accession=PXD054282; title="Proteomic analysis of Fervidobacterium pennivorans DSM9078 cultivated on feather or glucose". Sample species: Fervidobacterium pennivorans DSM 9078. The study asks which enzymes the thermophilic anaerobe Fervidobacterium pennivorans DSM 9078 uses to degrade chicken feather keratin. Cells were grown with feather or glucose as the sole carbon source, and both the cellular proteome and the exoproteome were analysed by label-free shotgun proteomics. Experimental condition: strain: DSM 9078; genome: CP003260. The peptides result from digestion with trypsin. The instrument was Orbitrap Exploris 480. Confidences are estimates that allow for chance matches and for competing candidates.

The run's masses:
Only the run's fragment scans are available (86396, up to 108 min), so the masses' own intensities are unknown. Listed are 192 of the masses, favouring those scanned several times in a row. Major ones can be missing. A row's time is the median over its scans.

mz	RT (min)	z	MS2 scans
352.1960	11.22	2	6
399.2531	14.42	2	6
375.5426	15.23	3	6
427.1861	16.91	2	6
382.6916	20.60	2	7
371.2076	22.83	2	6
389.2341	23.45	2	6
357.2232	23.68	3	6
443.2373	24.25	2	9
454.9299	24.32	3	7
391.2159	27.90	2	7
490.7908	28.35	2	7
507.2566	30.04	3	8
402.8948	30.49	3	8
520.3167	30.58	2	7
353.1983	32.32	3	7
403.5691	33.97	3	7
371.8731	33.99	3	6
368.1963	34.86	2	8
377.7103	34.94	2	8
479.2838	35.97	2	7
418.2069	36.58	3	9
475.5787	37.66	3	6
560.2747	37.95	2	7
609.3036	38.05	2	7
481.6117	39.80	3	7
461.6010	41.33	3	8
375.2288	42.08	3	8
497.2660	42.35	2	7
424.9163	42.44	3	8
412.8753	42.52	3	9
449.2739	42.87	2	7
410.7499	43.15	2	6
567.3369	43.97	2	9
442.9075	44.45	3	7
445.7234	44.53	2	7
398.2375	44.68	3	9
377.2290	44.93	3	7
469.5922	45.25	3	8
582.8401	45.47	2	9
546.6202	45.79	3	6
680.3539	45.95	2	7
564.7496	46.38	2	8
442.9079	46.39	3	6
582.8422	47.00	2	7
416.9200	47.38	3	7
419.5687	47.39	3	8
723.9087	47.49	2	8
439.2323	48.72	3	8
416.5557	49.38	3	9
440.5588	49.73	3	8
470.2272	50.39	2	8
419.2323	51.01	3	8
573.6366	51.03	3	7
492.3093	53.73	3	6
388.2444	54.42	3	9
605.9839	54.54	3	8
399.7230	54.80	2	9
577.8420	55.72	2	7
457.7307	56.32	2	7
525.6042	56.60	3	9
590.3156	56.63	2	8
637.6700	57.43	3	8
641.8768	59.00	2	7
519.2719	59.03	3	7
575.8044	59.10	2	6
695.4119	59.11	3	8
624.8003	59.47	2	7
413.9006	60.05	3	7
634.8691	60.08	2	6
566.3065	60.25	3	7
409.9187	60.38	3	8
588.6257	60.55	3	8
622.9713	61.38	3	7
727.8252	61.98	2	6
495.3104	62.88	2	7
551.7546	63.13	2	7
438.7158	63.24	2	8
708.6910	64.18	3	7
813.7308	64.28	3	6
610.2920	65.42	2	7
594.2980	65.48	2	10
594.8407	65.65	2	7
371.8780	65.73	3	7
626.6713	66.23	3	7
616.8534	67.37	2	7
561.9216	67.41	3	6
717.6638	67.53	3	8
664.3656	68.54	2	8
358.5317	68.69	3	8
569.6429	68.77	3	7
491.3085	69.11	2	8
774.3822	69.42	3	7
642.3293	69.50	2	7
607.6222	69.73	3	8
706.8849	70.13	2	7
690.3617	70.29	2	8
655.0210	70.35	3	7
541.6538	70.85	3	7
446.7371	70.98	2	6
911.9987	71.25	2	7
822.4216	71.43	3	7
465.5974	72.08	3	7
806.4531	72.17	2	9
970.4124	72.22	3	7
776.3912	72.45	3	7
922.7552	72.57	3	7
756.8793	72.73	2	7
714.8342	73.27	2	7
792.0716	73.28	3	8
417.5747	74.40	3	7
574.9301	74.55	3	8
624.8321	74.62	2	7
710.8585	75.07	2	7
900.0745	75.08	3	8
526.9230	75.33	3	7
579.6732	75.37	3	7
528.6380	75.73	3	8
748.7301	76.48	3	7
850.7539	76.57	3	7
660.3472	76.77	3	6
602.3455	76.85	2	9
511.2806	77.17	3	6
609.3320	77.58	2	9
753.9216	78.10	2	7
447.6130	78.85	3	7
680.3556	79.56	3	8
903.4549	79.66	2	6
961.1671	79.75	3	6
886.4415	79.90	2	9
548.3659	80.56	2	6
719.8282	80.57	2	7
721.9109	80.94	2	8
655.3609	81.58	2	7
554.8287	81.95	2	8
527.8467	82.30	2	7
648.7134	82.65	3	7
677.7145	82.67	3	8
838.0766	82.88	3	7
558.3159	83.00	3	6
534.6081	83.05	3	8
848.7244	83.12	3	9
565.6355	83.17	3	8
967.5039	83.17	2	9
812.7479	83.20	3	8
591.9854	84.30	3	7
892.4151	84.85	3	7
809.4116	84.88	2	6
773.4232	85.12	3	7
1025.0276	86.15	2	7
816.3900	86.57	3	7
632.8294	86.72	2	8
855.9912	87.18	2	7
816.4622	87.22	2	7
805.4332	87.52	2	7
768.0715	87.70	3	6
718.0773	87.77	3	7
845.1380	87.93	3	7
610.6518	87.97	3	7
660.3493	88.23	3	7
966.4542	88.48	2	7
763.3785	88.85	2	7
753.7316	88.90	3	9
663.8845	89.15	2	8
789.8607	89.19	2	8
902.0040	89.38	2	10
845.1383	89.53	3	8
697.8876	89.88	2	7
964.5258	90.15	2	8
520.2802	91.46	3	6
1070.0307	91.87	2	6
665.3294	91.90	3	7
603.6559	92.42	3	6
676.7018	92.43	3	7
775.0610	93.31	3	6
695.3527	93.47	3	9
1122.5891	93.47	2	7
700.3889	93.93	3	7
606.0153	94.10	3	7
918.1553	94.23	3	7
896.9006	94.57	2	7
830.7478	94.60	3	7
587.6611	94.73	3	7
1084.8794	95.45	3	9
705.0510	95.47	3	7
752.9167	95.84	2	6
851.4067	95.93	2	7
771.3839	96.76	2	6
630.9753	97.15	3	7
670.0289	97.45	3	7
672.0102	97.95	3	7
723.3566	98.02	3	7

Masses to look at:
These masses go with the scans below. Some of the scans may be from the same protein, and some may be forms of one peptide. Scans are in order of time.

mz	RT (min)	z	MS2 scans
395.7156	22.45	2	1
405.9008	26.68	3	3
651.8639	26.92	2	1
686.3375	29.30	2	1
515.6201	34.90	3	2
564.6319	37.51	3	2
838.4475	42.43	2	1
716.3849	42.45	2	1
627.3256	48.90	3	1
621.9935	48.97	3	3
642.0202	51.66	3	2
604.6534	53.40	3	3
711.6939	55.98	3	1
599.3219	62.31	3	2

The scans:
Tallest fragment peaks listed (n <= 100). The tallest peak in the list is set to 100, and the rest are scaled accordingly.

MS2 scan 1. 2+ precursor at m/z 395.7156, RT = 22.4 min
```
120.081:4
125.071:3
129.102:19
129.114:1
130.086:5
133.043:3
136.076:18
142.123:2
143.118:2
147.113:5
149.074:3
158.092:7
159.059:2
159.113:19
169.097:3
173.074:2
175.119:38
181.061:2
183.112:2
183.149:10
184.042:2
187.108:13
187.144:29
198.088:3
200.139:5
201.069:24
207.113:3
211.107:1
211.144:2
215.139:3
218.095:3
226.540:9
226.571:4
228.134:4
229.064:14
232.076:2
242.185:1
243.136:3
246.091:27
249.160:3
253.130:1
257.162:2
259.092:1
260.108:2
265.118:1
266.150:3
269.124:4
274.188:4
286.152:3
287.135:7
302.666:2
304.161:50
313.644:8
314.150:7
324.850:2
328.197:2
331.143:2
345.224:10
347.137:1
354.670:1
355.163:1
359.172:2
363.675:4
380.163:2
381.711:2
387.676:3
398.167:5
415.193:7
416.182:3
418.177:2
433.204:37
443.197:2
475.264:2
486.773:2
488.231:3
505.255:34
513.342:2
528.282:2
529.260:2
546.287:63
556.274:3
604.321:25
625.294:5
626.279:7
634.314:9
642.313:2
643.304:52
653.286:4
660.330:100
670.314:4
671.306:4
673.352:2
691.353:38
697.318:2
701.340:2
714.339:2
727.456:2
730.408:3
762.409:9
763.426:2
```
Rank 1: VSVC[Carbamidomethyl]AVR
Estimated confidence: 99%
Protein: GTPase (Ferpe_0985, H9UC52)
Annotation:
Imm-R	129.114
Imm-C(cam)	133.043
y1-NH3	158.092
a2	159.113
b2-H2O	169.097
y1	175.119
b2	187.108
y4^2	253.130
y2-NH3	257.162
y2	274.188
y5^2	302.666
y3-NH3	328.197
internal-VC[Carbamidomethyl]A	331.143
y3	345.224
internal-SVC[Carbamidomethyl]	347.137
internal-SVC[Carbamidomethyl]A	418.177
y4-NH3	488.231
y4	505.255
y5	604.321
y6-H2O	673.352
y6	691.353

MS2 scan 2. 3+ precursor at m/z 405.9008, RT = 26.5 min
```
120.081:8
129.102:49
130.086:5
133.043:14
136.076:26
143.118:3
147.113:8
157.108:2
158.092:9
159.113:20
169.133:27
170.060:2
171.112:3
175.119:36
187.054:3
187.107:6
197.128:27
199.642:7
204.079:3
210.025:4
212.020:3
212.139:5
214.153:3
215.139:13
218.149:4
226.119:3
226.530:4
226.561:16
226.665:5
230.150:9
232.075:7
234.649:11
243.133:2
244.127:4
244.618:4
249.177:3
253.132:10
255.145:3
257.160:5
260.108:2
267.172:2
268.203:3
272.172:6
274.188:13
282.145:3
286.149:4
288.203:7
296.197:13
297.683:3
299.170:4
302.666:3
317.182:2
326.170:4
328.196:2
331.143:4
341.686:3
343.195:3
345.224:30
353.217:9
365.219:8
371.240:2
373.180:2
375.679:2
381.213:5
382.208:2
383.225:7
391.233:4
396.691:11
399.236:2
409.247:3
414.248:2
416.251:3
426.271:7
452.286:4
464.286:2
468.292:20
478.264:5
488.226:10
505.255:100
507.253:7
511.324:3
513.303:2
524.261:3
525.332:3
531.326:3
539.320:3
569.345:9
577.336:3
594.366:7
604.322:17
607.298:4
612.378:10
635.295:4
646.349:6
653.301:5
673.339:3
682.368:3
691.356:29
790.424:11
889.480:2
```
Against scan 1, the neutral mass is about 425.26 Da heavier. Recurring here: that scan's y1, y2, y3, y4, y4^2, y5, y5^2 and y6. Moved by the same mass: scan 1's b2 to 612.378 (b6 here).
Rank 1: TKPVVSVC[Carbamidomethyl]AVR
Estimated confidence: 98%
Protein: GTPase (Ferpe_0985, H9UC52)
Annotation:
Imm-C(cam)	133.043
y1-H2O	157.108
y1-NH3	158.092
y1	175.119
b2-H2O	212.139
b2	230.150
y4-NH3^2	244.618
y4^2	253.132
y2-NH3	257.160
y2	274.188
internal-PVV	296.197
b6-H2O^2	297.683
y5^2	302.666
y3-NH3	328.196
internal-VC[Carbamidomethyl]A	331.143
y3	345.224
b4-NH3	409.247
b4	426.271
y4-NH3	488.226
y4	505.255
b6-H2O	594.366
y5	604.322
b6	612.378
y6-H2O	673.339
y6	691.356
y7	790.424

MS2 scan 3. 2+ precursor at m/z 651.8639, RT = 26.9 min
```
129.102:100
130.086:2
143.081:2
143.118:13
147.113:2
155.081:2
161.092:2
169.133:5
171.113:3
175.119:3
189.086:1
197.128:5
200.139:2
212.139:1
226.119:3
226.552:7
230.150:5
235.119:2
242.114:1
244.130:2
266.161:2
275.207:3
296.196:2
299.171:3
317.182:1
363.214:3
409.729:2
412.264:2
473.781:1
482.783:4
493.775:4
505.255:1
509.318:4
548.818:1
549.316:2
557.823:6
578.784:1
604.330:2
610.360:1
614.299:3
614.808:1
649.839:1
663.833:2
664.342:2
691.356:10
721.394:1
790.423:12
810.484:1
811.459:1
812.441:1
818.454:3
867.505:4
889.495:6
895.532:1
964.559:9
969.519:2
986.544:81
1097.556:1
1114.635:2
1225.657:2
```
Compared with scan 2, the neutral mass is about 87.03 Da heavier. Recurring here: that scan's y1, y4, y6 and y7. Moved by the same mass: that scan's b2 to 317.182 (b3 here).
Rank 1: STKPVVSVC[Carbamidomethyl]AVR
Estimated confidence: 99%
Protein: GTPase (Ferpe_0985, H9UC52)
Annotation:
a2	161.092
y1	175.119
b2	189.086
internal-PVV	296.196
b3-H2O	299.171
b3	317.182
y9^2	493.775
y4	505.255
y10-H2O^2	548.818
y10^2	557.823
y6	691.356
y7	790.423
y8	889.495
y9-NH3	969.519
y9	986.544
y10	1114.635

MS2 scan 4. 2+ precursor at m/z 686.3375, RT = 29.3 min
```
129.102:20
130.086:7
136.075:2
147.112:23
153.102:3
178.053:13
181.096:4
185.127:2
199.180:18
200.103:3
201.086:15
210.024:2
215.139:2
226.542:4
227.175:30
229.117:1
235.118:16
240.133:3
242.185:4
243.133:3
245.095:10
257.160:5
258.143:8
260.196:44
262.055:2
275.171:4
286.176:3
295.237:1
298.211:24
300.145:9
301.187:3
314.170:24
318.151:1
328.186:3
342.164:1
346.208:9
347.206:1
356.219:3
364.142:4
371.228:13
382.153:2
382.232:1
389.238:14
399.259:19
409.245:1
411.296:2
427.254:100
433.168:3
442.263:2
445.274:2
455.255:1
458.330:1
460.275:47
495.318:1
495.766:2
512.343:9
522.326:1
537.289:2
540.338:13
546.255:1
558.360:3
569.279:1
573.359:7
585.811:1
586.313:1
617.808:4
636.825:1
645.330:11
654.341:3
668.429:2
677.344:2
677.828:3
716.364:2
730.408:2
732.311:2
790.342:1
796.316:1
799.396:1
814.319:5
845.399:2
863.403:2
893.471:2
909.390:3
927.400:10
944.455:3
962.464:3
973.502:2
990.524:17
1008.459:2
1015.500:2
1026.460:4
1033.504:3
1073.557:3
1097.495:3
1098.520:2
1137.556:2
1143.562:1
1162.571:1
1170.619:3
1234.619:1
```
Rank 1: HPM[Oxidation]PYGDLVAQK
Estimated confidence: 99%
Protein: GTPase (Ferpe_0985, H9UC52)
Annotation:
y1-H2O	129.102
y1-NH3	130.086
Imm-Y	136.075
y1	147.112
b2	235.118
y2-H2O	257.160
y2-NH3	258.143
y2	275.171
internal-DLV	328.186
y3	346.208
b3-H2O	364.142
b3	382.153
internal-PYGD	433.168
y4	445.274
y9^2	495.766
internal-PYGDL	546.255
y5	558.360
y10^2	569.279
y11-CH4SO^2	585.811
y11-CH4SO^2 iso1	586.313
y11^2	617.808
parent-CH4SO^2	654.341
parent-NH3^2	677.828
y7	730.408
b7	814.319
b8-CH4SO	863.403
y8	893.471
b8-H2O	909.390
b8	927.400
b9-CH4SO	962.464
y9-NH3	973.502
y9	990.524
b9-H2O	1008.459
b9	1026.460
b10-CH4SO	1033.504
y10-CH4SO	1073.557
y10	1137.556
y11-CH4SO	1170.619
y11	1234.619

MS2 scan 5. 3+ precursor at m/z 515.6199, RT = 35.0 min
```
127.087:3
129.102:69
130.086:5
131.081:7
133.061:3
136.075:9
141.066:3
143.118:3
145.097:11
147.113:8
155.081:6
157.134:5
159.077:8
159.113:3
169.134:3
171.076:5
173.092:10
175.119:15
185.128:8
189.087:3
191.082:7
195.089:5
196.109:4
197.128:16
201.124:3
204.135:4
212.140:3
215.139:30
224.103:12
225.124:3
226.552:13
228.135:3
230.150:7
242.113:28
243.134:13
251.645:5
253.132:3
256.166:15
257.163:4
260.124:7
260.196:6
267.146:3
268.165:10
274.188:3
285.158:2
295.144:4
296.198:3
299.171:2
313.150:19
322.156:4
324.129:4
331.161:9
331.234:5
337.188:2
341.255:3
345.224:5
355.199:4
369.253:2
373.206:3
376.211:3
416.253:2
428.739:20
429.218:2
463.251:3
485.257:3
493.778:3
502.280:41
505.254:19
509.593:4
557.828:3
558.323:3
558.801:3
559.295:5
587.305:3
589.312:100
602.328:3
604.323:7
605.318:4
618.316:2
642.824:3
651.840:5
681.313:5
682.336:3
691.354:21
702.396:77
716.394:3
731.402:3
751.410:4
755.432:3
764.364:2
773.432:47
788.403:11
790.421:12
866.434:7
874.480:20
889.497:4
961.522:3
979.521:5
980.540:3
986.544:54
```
Against scan 3, the neutral mass is about 242.12 Da heavier. Shared peaks include that scan's y1, y4, y6, y7, y8, y9, y9^2 and y10^2.
Rank 1: IESTKPVVSVC[Carbamidomethyl]AVR
Estimated confidence: 99%
Protein: GTPase (Ferpe_0985, H9UC52)
Annotation:
y1	175.119
a2	215.139
b2-H2O	225.124
b2	243.134
y4^2	253.132
y2-NH3	257.163
y2	274.188
internal-PVV	296.198
y3	345.224
y9-NH3^2	485.257
y9^2	493.778
y4	505.254
y10^2	557.828
y5-NH3	587.305
y5	604.323
y6	691.354
y13^2	716.394
b7	755.432
y7	790.421
y8	889.497
y9	986.544

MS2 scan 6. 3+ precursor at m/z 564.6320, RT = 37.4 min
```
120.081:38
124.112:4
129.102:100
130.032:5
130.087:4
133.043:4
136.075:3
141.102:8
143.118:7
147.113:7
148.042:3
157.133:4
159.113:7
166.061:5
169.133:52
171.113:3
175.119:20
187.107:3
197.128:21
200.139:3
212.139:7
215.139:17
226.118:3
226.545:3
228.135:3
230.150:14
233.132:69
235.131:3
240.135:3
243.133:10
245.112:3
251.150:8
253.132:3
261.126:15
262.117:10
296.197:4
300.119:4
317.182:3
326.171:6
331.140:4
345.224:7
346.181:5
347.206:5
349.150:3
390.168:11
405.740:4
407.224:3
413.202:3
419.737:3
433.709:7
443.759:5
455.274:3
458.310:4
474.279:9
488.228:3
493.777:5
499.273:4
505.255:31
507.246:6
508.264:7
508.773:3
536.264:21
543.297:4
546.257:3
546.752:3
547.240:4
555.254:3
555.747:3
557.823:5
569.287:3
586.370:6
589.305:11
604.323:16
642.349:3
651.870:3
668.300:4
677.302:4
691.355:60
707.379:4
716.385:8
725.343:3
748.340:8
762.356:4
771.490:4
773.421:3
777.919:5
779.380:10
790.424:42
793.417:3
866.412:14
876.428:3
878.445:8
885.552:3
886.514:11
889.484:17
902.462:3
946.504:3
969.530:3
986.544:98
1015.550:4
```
Compared with scan 5, this peptide measures about 147.04 Da heavier. Shared peaks include that scan's y5, y6, y7, y8, y9, y9^2, y10^2 and y13^2. Shifted by that mass: scan 5's b2 to 390.168 (b3 here), b7 to 902.462 (b8 here).
Rank 1: M[Oxidation]IESTKPVVSVC[Carbamidomethyl]AVR
Estimated confidence: 99%
Protein: GTPase (Ferpe_0985, H9UC52)
Annotation:
Imm-C(cam)	133.043
internal-AV-CO	143.118
internal-VS-CO	159.113
internal-AV	171.113
y1	175.119
internal-VS	187.107
b2-CH4SO	197.128
internal-TK-H2O	212.139
internal-IE-CO	215.139
internal-TK	230.150
a2	233.132
internal-IE	243.133
y4^2	253.132
b2	261.126
internal-PVV	296.197
internal-STK	317.182
b3-CH4SO	326.171
y3	345.224
y6^2	346.181
b3	390.168
b4-CH4SO	413.202
y4-NH3	488.228
y9^2	493.777
y4	505.255
parent-CH4SO^3	543.297
y10^2	557.823
y5	604.323
b6-CH4SO	642.349
y12^2	651.870
y6	691.355
y13-H2O^2	707.379
y13^2	716.385
y7	790.424
y8	889.484
b8	902.462
y9	986.544

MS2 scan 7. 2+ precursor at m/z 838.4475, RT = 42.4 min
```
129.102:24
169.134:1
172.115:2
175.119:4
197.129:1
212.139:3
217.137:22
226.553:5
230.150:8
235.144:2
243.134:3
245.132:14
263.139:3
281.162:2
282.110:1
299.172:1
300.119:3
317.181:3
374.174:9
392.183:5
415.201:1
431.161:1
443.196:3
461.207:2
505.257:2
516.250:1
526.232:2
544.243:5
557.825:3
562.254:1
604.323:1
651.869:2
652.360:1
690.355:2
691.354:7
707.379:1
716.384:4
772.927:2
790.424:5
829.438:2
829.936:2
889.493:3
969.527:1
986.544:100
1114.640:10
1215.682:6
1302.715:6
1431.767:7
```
Relative to scan 6, this peptide measures about 15.99 Da lighter. Shared peaks include scan 6's y5, y6, y7, y8, y9, y10^2, y12^2 and y13^2. Shifted by that mass: scan 6's b2 to 245.132, b3 to 374.174.
Rank 1: MIESTKPVVSVC[Carbamidomethyl]AVR
Estimated confidence: 99%
Protein: GTPase (Ferpe_0985, H9UC52)
Annotation:
internal-PV-CO	169.134
y1	175.119
internal-PV	197.129
internal-TK-H2O	212.139
a2	217.137
internal-TK	230.150
internal-IE	243.134
b2	245.132
internal-STK-H2O	299.172
internal-STK	317.181
b3	374.174
b4-H2O	443.196
b4	461.207
y4	505.257
b5-H2O	544.243
y10^2	557.825
b5	562.254
y5	604.323
y12^2	651.869
b6	690.355
y6	691.354
y13-H2O^2	707.379
y13^2	716.384
y14^2	772.927
y7	790.424
parent-H2O^2	829.438
parent-NH3^2	829.936
y8	889.493
y9-NH3	969.527
y9	986.544
y10	1114.640
y11	1215.682
y12	1302.715
y13	1431.767

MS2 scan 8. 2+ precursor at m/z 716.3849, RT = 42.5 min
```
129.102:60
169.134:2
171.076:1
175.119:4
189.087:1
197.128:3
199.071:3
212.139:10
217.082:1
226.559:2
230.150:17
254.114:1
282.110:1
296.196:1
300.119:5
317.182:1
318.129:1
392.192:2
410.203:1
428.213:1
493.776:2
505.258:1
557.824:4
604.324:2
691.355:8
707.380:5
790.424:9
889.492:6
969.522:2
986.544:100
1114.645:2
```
Compared with scan 5, this peptide measures about 113.08 Da lighter. Recurring here: that scan's y4, y5, y6, y7, y8, y9, y9^2 and y10^2.
Rank 1: ESTKPVVSVC[Carbamidomethyl]AVR
Estimated confidence: 99%
Protein: GTPase (Ferpe_0985, H9UC52)
Annotation:
internal-PV-CO	169.134
y1	175.119
a2	189.087
internal-PV	197.128
b2-H2O	199.071
internal-TK-H2O	212.139
b2	217.082
internal-TK	230.150
internal-PVV	296.196
b3-H2O	300.119
internal-STK	317.182
b3	318.129
b4-H2O	428.213
y9^2	493.776
y4	505.258
y10^2	557.824
y5	604.324
y6	691.355
parent-H2O^2	707.380
y7	790.424
y8	889.492
y9-NH3	969.522
y9	986.544
y10	1114.645

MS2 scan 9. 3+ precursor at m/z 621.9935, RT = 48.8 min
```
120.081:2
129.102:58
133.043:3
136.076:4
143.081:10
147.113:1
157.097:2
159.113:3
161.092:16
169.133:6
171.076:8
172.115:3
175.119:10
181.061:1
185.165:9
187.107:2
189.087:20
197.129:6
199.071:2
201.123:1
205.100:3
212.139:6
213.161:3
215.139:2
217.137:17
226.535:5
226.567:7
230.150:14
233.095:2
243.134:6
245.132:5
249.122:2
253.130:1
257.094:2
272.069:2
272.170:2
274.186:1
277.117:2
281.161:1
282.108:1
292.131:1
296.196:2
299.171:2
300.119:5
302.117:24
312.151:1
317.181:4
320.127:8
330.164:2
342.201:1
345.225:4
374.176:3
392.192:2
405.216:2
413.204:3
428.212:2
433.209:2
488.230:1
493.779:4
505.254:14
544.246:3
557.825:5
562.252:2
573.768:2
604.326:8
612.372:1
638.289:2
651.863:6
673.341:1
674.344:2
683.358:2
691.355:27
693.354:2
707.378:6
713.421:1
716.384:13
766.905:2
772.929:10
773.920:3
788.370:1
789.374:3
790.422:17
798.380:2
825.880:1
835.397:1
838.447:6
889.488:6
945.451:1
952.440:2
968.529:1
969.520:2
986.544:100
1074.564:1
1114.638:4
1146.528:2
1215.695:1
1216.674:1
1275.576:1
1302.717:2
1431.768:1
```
Relative to scan 7, this peptide measures about 188.08 Da heavier. Shared peaks include scan 7's y10, y10^2, y11, y12, y12^2, y13, y13^2 and y14^2. Shifted by that mass: scan 7's b2 to 433.209 (b4 here), b3 to 562.252 (b5 here).
Rank 1: STMIESTKPVVSVC[Carbamidomethyl]AVR
Estimated confidence: 99%
Protein: GTPase (Ferpe_0985, H9UC52)
Annotation:
Imm-C(cam)	133.043
internal-VS-CO	159.113
a2	161.092
internal-PV-CO	169.133
b2-H2O	171.076
y1	175.119
internal-VS	187.107
b2	189.087
internal-PV	197.129
internal-TM-CO	205.100
internal-TK-H2O	212.139
internal-IE-CO	215.139
internal-MI-CO	217.137
internal-TK	230.150
internal-TM	233.095
internal-IE	243.134
internal-MI	245.132
y4^2	253.130
y2	274.186
a3	292.131
internal-PVV	296.196
internal-STK-H2O	299.171
b3-H2O	302.117
internal-STK	317.181
b3	320.127
internal-IES	330.164
y3	345.225
internal-MIE	374.176
a4	405.216
b4	433.209
y4-NH3	488.230
y9^2	493.779
y4	505.254
b5-H2O	544.246
y10^2	557.825
b5	562.252
y5	604.326
y12^2	651.863
y6-H2O	673.341
y6	691.355
y13-H2O^2	707.378
y13^2	716.384
y14^2	772.929
y7	790.422
y15^2	838.447
y8	889.488
y9-H2O	968.529
y9-NH3	969.520
y9	986.544
y10	1114.638
y11	1215.695
y12	1302.717
y13	1431.768

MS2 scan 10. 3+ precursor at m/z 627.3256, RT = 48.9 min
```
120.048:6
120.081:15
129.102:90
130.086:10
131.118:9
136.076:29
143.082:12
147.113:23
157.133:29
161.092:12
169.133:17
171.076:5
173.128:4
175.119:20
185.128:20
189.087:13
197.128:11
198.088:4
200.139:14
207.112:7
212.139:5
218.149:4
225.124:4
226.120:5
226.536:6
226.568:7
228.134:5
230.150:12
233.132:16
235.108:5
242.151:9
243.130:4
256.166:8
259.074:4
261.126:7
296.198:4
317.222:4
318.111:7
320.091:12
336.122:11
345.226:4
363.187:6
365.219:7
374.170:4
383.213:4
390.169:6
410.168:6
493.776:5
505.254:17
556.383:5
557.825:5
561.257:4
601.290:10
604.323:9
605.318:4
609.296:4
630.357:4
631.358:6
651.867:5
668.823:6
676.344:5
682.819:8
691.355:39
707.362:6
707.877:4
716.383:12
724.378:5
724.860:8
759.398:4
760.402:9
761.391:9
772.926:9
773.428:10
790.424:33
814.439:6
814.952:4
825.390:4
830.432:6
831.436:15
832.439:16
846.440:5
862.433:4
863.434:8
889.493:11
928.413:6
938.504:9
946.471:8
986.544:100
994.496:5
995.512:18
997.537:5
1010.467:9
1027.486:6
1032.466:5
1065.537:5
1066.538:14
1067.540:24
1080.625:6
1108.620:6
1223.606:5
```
Relative to scan 9, this peptide measures about 16.00 Da heavier. Recurring here: that scan's y7, y8, y9, y9^2, y10^2, y12^2, y13^2 and y14^2. Shifted by that mass, divided by the ion's charge: scan 9's b3 to 336.122, y15^2 to 846.440.
Rank 1: STM[Oxidation]IESTKPVVSVC[Carbamidomethyl]AVR
Estimated confidence: 99%
Protein: GTPase (Ferpe_0985, H9UC52)
Annotation:
a2	161.092
b2-H2O	171.076
y1	175.119
b2	189.087
internal-PVV	296.198
b3-H2O	318.111
b3	336.122
y3	345.226
internal-M[Oxidation]IE	390.169
y9^2	493.776
y4	505.254
y10^2	557.825
y5	604.323
y12^2	651.867
y6	691.355
y13-NH3^2	707.877
y13^2	716.383
y14^2	772.926
y14^2 iso1	773.428
y7	790.424
y15^2	846.440
y8	889.493
y9	986.544

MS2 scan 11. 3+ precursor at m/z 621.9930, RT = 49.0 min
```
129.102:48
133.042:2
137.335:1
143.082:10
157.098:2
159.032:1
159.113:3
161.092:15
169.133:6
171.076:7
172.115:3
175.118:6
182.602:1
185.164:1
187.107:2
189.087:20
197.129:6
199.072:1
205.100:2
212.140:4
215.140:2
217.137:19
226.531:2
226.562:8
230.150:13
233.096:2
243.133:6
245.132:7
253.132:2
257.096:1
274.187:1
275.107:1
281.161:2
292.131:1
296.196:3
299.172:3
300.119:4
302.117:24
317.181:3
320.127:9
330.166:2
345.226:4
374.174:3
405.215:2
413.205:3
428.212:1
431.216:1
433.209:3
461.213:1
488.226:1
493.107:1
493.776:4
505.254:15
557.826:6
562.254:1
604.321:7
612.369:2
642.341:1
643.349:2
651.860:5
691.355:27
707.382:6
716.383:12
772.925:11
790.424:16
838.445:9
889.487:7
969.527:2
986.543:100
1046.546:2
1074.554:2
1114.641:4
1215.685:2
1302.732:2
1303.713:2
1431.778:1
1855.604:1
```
The same precursor as scan 9 and at about the same time. Recurring here: that scan's y9^2, y10, y10^2, y11, y12^2, y13^2, y14^2 and y15^2.
Rank 1: STMIESTKPVVSVC[Carbamidomethyl]AVR
Estimated confidence: 99%
Protein: GTPase (Ferpe_0985, H9UC52)
Annotation:
Imm-C(cam)	133.042
internal-VS-CO	159.113
a2	161.092
internal-PV-CO	169.133
b2-H2O	171.076
y1	175.118
internal-VS	187.107
b2	189.087
internal-PV	197.129
internal-TM-CO	205.100
internal-TK-H2O	212.140
internal-IE-CO	215.140
internal-MI-CO	217.137
internal-TK	230.150
internal-TM	233.096
internal-IE	243.133
internal-MI	245.132
y4^2	253.132
y2	274.187
a3	292.131
internal-PVV	296.196
internal-STK-H2O	299.172
b3-H2O	302.117
internal-STK	317.181
b3	320.127
internal-IES	330.166
y3	345.226
internal-MIE	374.174
a4	405.215
internal-IEST	431.216
b4	433.209
y4-NH3	488.226
y9^2	493.776
y4	505.254
y10^2	557.826
b5	562.254
y5	604.321
y12-NH3^2	643.349
y12^2	651.860
y6	691.355
y13-H2O^2	707.382
y13^2	716.383
y14^2	772.925
y7	790.424
y15^2	838.445
y8	889.487
y9-NH3	969.527
y9	986.543
b10	1074.554
y10	1114.641
y11	1215.685

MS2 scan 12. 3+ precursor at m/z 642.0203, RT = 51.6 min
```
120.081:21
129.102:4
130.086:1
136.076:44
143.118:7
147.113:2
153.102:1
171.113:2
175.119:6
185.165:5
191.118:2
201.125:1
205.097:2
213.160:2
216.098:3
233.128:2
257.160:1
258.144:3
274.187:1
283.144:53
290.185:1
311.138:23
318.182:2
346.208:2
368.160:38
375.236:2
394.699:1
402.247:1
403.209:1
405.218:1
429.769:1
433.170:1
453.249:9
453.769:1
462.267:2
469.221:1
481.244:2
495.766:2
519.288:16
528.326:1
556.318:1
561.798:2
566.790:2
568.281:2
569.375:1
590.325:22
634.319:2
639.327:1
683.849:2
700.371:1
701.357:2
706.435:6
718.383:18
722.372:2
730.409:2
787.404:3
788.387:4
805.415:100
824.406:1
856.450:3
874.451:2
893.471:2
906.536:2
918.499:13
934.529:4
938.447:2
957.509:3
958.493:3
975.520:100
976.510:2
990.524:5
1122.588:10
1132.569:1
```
Against scan 4, the neutral mass is about 552.38 Da heavier. Recurring here: that scan's y1, y3, y7, y8, y9 and y9^2. Moved by the same mass: that scan's b3 to 934.529 (b8 here).
Rank 1: VISIRHPMPYGDLVAQK
Estimated confidence: 90%
Protein: GTPase (Ferpe_0985, H9UC52)
Annotation:
y1-H2O	129.102
y1-NH3	130.086
Imm-Y	136.076
y1	147.113
a2	185.165
b2	213.160
y2-H2O	257.160
y2-NH3	258.144
y3	346.208
b7^2	402.247
y9^2	495.766
b5	569.375
b12^2	683.849
b6	706.435
y7	730.409
y15^2	856.450
y8	893.471
a8	906.536
b8	934.529
y9	990.524
Looks chimeric with: AFQNGQAVFM[Oxidation]R, 2+, precursor 642.81. Ions: y1 175.119, y3 469.221, y5 639.327, y7 824.406, y8 938.447

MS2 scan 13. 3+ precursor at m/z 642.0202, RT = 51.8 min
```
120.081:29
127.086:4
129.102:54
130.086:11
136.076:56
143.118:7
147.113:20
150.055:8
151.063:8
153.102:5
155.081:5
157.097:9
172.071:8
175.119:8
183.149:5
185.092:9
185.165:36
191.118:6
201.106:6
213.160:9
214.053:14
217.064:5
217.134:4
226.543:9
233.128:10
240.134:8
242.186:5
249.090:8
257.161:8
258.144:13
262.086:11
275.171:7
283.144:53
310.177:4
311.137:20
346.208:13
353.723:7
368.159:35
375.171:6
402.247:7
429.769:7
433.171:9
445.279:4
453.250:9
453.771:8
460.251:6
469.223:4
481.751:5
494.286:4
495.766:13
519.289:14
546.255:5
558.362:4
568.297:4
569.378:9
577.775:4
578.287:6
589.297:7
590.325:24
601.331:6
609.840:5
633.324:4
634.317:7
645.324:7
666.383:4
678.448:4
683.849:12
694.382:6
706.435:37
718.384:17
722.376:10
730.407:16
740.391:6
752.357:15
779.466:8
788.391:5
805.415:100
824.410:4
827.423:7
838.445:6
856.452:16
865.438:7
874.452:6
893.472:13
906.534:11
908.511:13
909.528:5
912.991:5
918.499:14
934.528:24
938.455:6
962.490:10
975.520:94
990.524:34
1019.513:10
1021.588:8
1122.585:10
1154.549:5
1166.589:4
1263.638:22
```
Same precursor as scan 12 and at about the same time. Shared peaks include scan 12's b12^2, y1, y3, y7, y8, y9, y9^2 and y15^2.
Rank 1: VISIRHPMPYGDLVAQK
Estimated confidence: 99%
Protein: GTPase (Ferpe_0985, H9UC52)
Annotation:
y1-H2O	129.102
y1-NH3	130.086
Imm-Y	136.076
y1	147.113
a2	185.165
b2	213.160
y2-H2O	257.161
y2-NH3	258.144
y2	275.171
y3	346.208
b6^2	353.723
b7^2	402.247
internal-PYGD	433.171
y4	445.279
internal-SIRH	494.286
y9^2	495.766
internal-PYGDL	546.255
y5	558.362
b5	569.378
internal-PYGDLV	645.324
b12^2	683.849
b6	706.435
y7	730.407
b13^2	740.391
y15^2	856.452
y8	893.472
a8	906.534
y16^2	912.991
b8	934.528
y9	990.524

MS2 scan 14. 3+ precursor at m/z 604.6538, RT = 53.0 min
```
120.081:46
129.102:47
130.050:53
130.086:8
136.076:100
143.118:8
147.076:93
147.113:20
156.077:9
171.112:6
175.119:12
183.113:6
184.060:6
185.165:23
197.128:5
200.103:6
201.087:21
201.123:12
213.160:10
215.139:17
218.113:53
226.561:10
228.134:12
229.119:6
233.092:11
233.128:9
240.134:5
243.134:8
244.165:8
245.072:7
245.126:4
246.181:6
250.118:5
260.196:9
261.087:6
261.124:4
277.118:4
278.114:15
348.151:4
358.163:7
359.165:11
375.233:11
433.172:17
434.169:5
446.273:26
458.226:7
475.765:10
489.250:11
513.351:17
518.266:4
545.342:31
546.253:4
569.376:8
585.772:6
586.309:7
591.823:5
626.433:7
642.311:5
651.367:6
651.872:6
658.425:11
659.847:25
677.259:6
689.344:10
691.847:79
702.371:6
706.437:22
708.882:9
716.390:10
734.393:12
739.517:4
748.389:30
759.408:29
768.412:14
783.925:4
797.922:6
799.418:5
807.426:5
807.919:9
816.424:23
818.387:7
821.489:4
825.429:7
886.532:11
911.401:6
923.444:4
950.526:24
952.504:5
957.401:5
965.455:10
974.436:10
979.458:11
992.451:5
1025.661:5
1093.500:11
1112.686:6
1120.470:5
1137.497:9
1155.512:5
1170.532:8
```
Against scan 13, the neutral mass is about 112.10 Da lighter. Recurring here: scan 13's b2, b5 and b6.
Rank 1: VISIRHPM[Oxidation]PYGDLVAQ
Estimated confidence: 98%
Protein: GTPase (Ferpe_0985, H9UC52)
Annotation:
y1-NH3	130.050
Imm-Y	136.076
y1	147.076
a2	185.165
y2-H2O	200.103
y2-NH3	201.087
b2	213.160
y2	218.113
internal-PYGD	433.172
b8^2	475.765
internal-PYGDL	546.253
b5	569.376
internal-PM[Oxidation]PYGD	677.259
b12^2	691.847
b6	706.437
b13^2	748.389
b14^2	797.922
b8	950.526

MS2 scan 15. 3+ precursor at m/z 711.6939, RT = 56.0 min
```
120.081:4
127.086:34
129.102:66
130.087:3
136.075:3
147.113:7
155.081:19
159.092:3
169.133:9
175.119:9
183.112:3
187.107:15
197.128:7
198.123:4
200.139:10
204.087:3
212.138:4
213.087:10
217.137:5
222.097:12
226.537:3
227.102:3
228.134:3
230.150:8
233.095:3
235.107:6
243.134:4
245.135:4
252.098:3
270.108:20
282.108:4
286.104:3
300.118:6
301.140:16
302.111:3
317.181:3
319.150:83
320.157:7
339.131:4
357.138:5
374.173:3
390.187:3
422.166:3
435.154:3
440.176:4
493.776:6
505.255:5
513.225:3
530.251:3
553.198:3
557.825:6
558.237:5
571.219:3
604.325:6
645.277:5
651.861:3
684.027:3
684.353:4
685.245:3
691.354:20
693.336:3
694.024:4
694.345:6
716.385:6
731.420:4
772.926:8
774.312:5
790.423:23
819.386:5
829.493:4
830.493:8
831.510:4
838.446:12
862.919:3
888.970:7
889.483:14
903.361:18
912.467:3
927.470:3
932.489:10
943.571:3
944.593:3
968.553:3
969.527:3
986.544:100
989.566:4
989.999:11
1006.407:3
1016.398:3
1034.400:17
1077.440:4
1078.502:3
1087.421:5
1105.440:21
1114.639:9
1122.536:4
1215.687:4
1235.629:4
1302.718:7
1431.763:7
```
Relative to scan 9, the neutral mass is about 269.10 Da heavier. The peaks in common include scan 9's y10^2, y11, y12, y12^2, y13, y13^2, y14^2 and y15^2.
Rank 1: GPDSTMIESTKPVVSVC[Carbamidomethyl]AVR
Estimated confidence: 99%
Protein: GTPase (Ferpe_0985, H9UC52)
Annotation:
a2	127.086
b2	155.081
internal-PV-CO	169.133
y1	175.119
internal-VS	187.107
internal-PV	197.128
internal-TK-H2O	212.138
internal-PD	213.087
internal-TK	230.150
internal-TM	233.095
internal-IE	243.134
b3-H2O	252.098
b3	270.108
internal-PDS-H2O	282.108
internal-PDS	300.118
internal-STK	317.181
b4-H2O	339.131
b4	357.138
internal-MIE	374.173
internal-DSTM	435.154
b5-H2O	440.176
y9^2	493.776
y4	505.255
y10^2	557.825
b6-H2O	571.219
y5	604.325
y12^2	651.861
y6	691.354
y13^2	716.385
y14^2	772.926
y7	790.423
y15^2	838.446
y16^2	888.970
y8	889.483
y17^2	932.489
y9-NH3	969.527
y9	986.544
y18^2	989.999
y10	1114.639
y11	1215.687
y12	1302.718
y13	1431.763

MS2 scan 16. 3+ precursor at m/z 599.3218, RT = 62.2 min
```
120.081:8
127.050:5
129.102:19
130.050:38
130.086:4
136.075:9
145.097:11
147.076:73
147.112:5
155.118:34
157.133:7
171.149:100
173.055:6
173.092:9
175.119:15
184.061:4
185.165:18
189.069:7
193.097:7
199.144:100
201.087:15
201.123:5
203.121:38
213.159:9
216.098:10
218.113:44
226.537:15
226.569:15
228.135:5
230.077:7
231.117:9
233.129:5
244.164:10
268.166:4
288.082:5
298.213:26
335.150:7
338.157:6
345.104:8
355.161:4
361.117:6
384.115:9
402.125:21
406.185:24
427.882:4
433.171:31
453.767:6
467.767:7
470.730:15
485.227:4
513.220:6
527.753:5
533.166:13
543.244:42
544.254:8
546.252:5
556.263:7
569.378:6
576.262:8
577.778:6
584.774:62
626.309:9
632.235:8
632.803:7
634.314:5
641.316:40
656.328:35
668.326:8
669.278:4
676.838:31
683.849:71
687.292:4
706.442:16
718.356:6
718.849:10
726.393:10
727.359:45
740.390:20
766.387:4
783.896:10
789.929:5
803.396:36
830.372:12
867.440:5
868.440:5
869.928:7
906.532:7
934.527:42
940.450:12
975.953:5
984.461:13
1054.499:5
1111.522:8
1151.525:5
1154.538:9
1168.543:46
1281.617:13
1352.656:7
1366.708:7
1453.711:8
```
Against scan 14, this peptide measures about 16.00 Da lighter. Shared peaks include that scan's b2, b5, y1 and y2. Moved by the same mass, divided by the ion's charge: that scan's b8 to 934.527, b8^2 to 467.767, b12^2 to 683.849, b13^2 to 740.390, b14^2 to 789.929.
Rank 1: VISIRHPMPYGDLVAQ
Estimated confidence: 99%
Protein: GTPase (Ferpe_0985, H9UC52)
Annotation:
y1-NH3	130.050
Imm-Y	136.075
y1	147.076
a2	185.165
y2-NH3	201.087
b2	213.159
y2	218.113
internal-PYGD	433.171
b8^2	467.767
internal-PYGDL	546.252
b5	569.378
b12^2	683.849
b13^2	740.390
y14-NH3^2	783.896
b14^2	789.929
a8	906.532
b8	934.527

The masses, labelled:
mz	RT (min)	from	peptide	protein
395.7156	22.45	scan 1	VSVC[Carbamidomethyl]AVR	GTPase (H9UC52)
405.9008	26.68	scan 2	TKPVVSVC[Carbamidomethyl]AVR	GTPase (H9UC52)
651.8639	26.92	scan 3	STKPVVSVC[Carbamidomethyl]AVR	GTPase (H9UC52)
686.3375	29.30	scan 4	HPM[Oxidation]PYGDLVAQK	GTPase (H9UC52)
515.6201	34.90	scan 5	IESTKPVVSVC[Carbamidomethyl]AVR	GTPase (H9UC52)
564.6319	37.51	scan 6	M[Oxidation]IESTKPVVSVC[Carbamidomethyl]AVR	GTPase (H9UC52)
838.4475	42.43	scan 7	MIESTKPVVSVC[Carbamidomethyl]AVR	GTPase (H9UC52)
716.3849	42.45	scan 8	ESTKPVVSVC[Carbamidomethyl]AVR	GTPase (H9UC52)
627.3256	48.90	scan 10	STM[Oxidation]IESTKPVVSVC[Carbamidomethyl]AVR	GTPase (H9UC52)
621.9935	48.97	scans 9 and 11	STMIESTKPVVSVC[Carbamidomethyl]AVR	GTPase (H9UC52)
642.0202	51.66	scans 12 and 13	VISIRHPMPYGDLVAQK	GTPase (H9UC52)
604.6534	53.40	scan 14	VISIRHPM[Oxidation]PYGDLVAQ	GTPase (H9UC52)
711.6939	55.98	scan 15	GPDSTMIESTKPVVSVC[Carbamidomethyl]AVR	GTPase (H9UC52)
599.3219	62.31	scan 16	VISIRHPMPYGDLVAQ	GTPase (H9UC52)

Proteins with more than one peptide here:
- Scans 1, 2, 3, 4, 5, 6, 7, 8, 9, 10, 11, 12, 13, 14, 15 and 16: 11 peptides of GTPase (Ferpe_0985, H9UC52). These scans cover residues 112-131 and 154-170 of its 447 residues.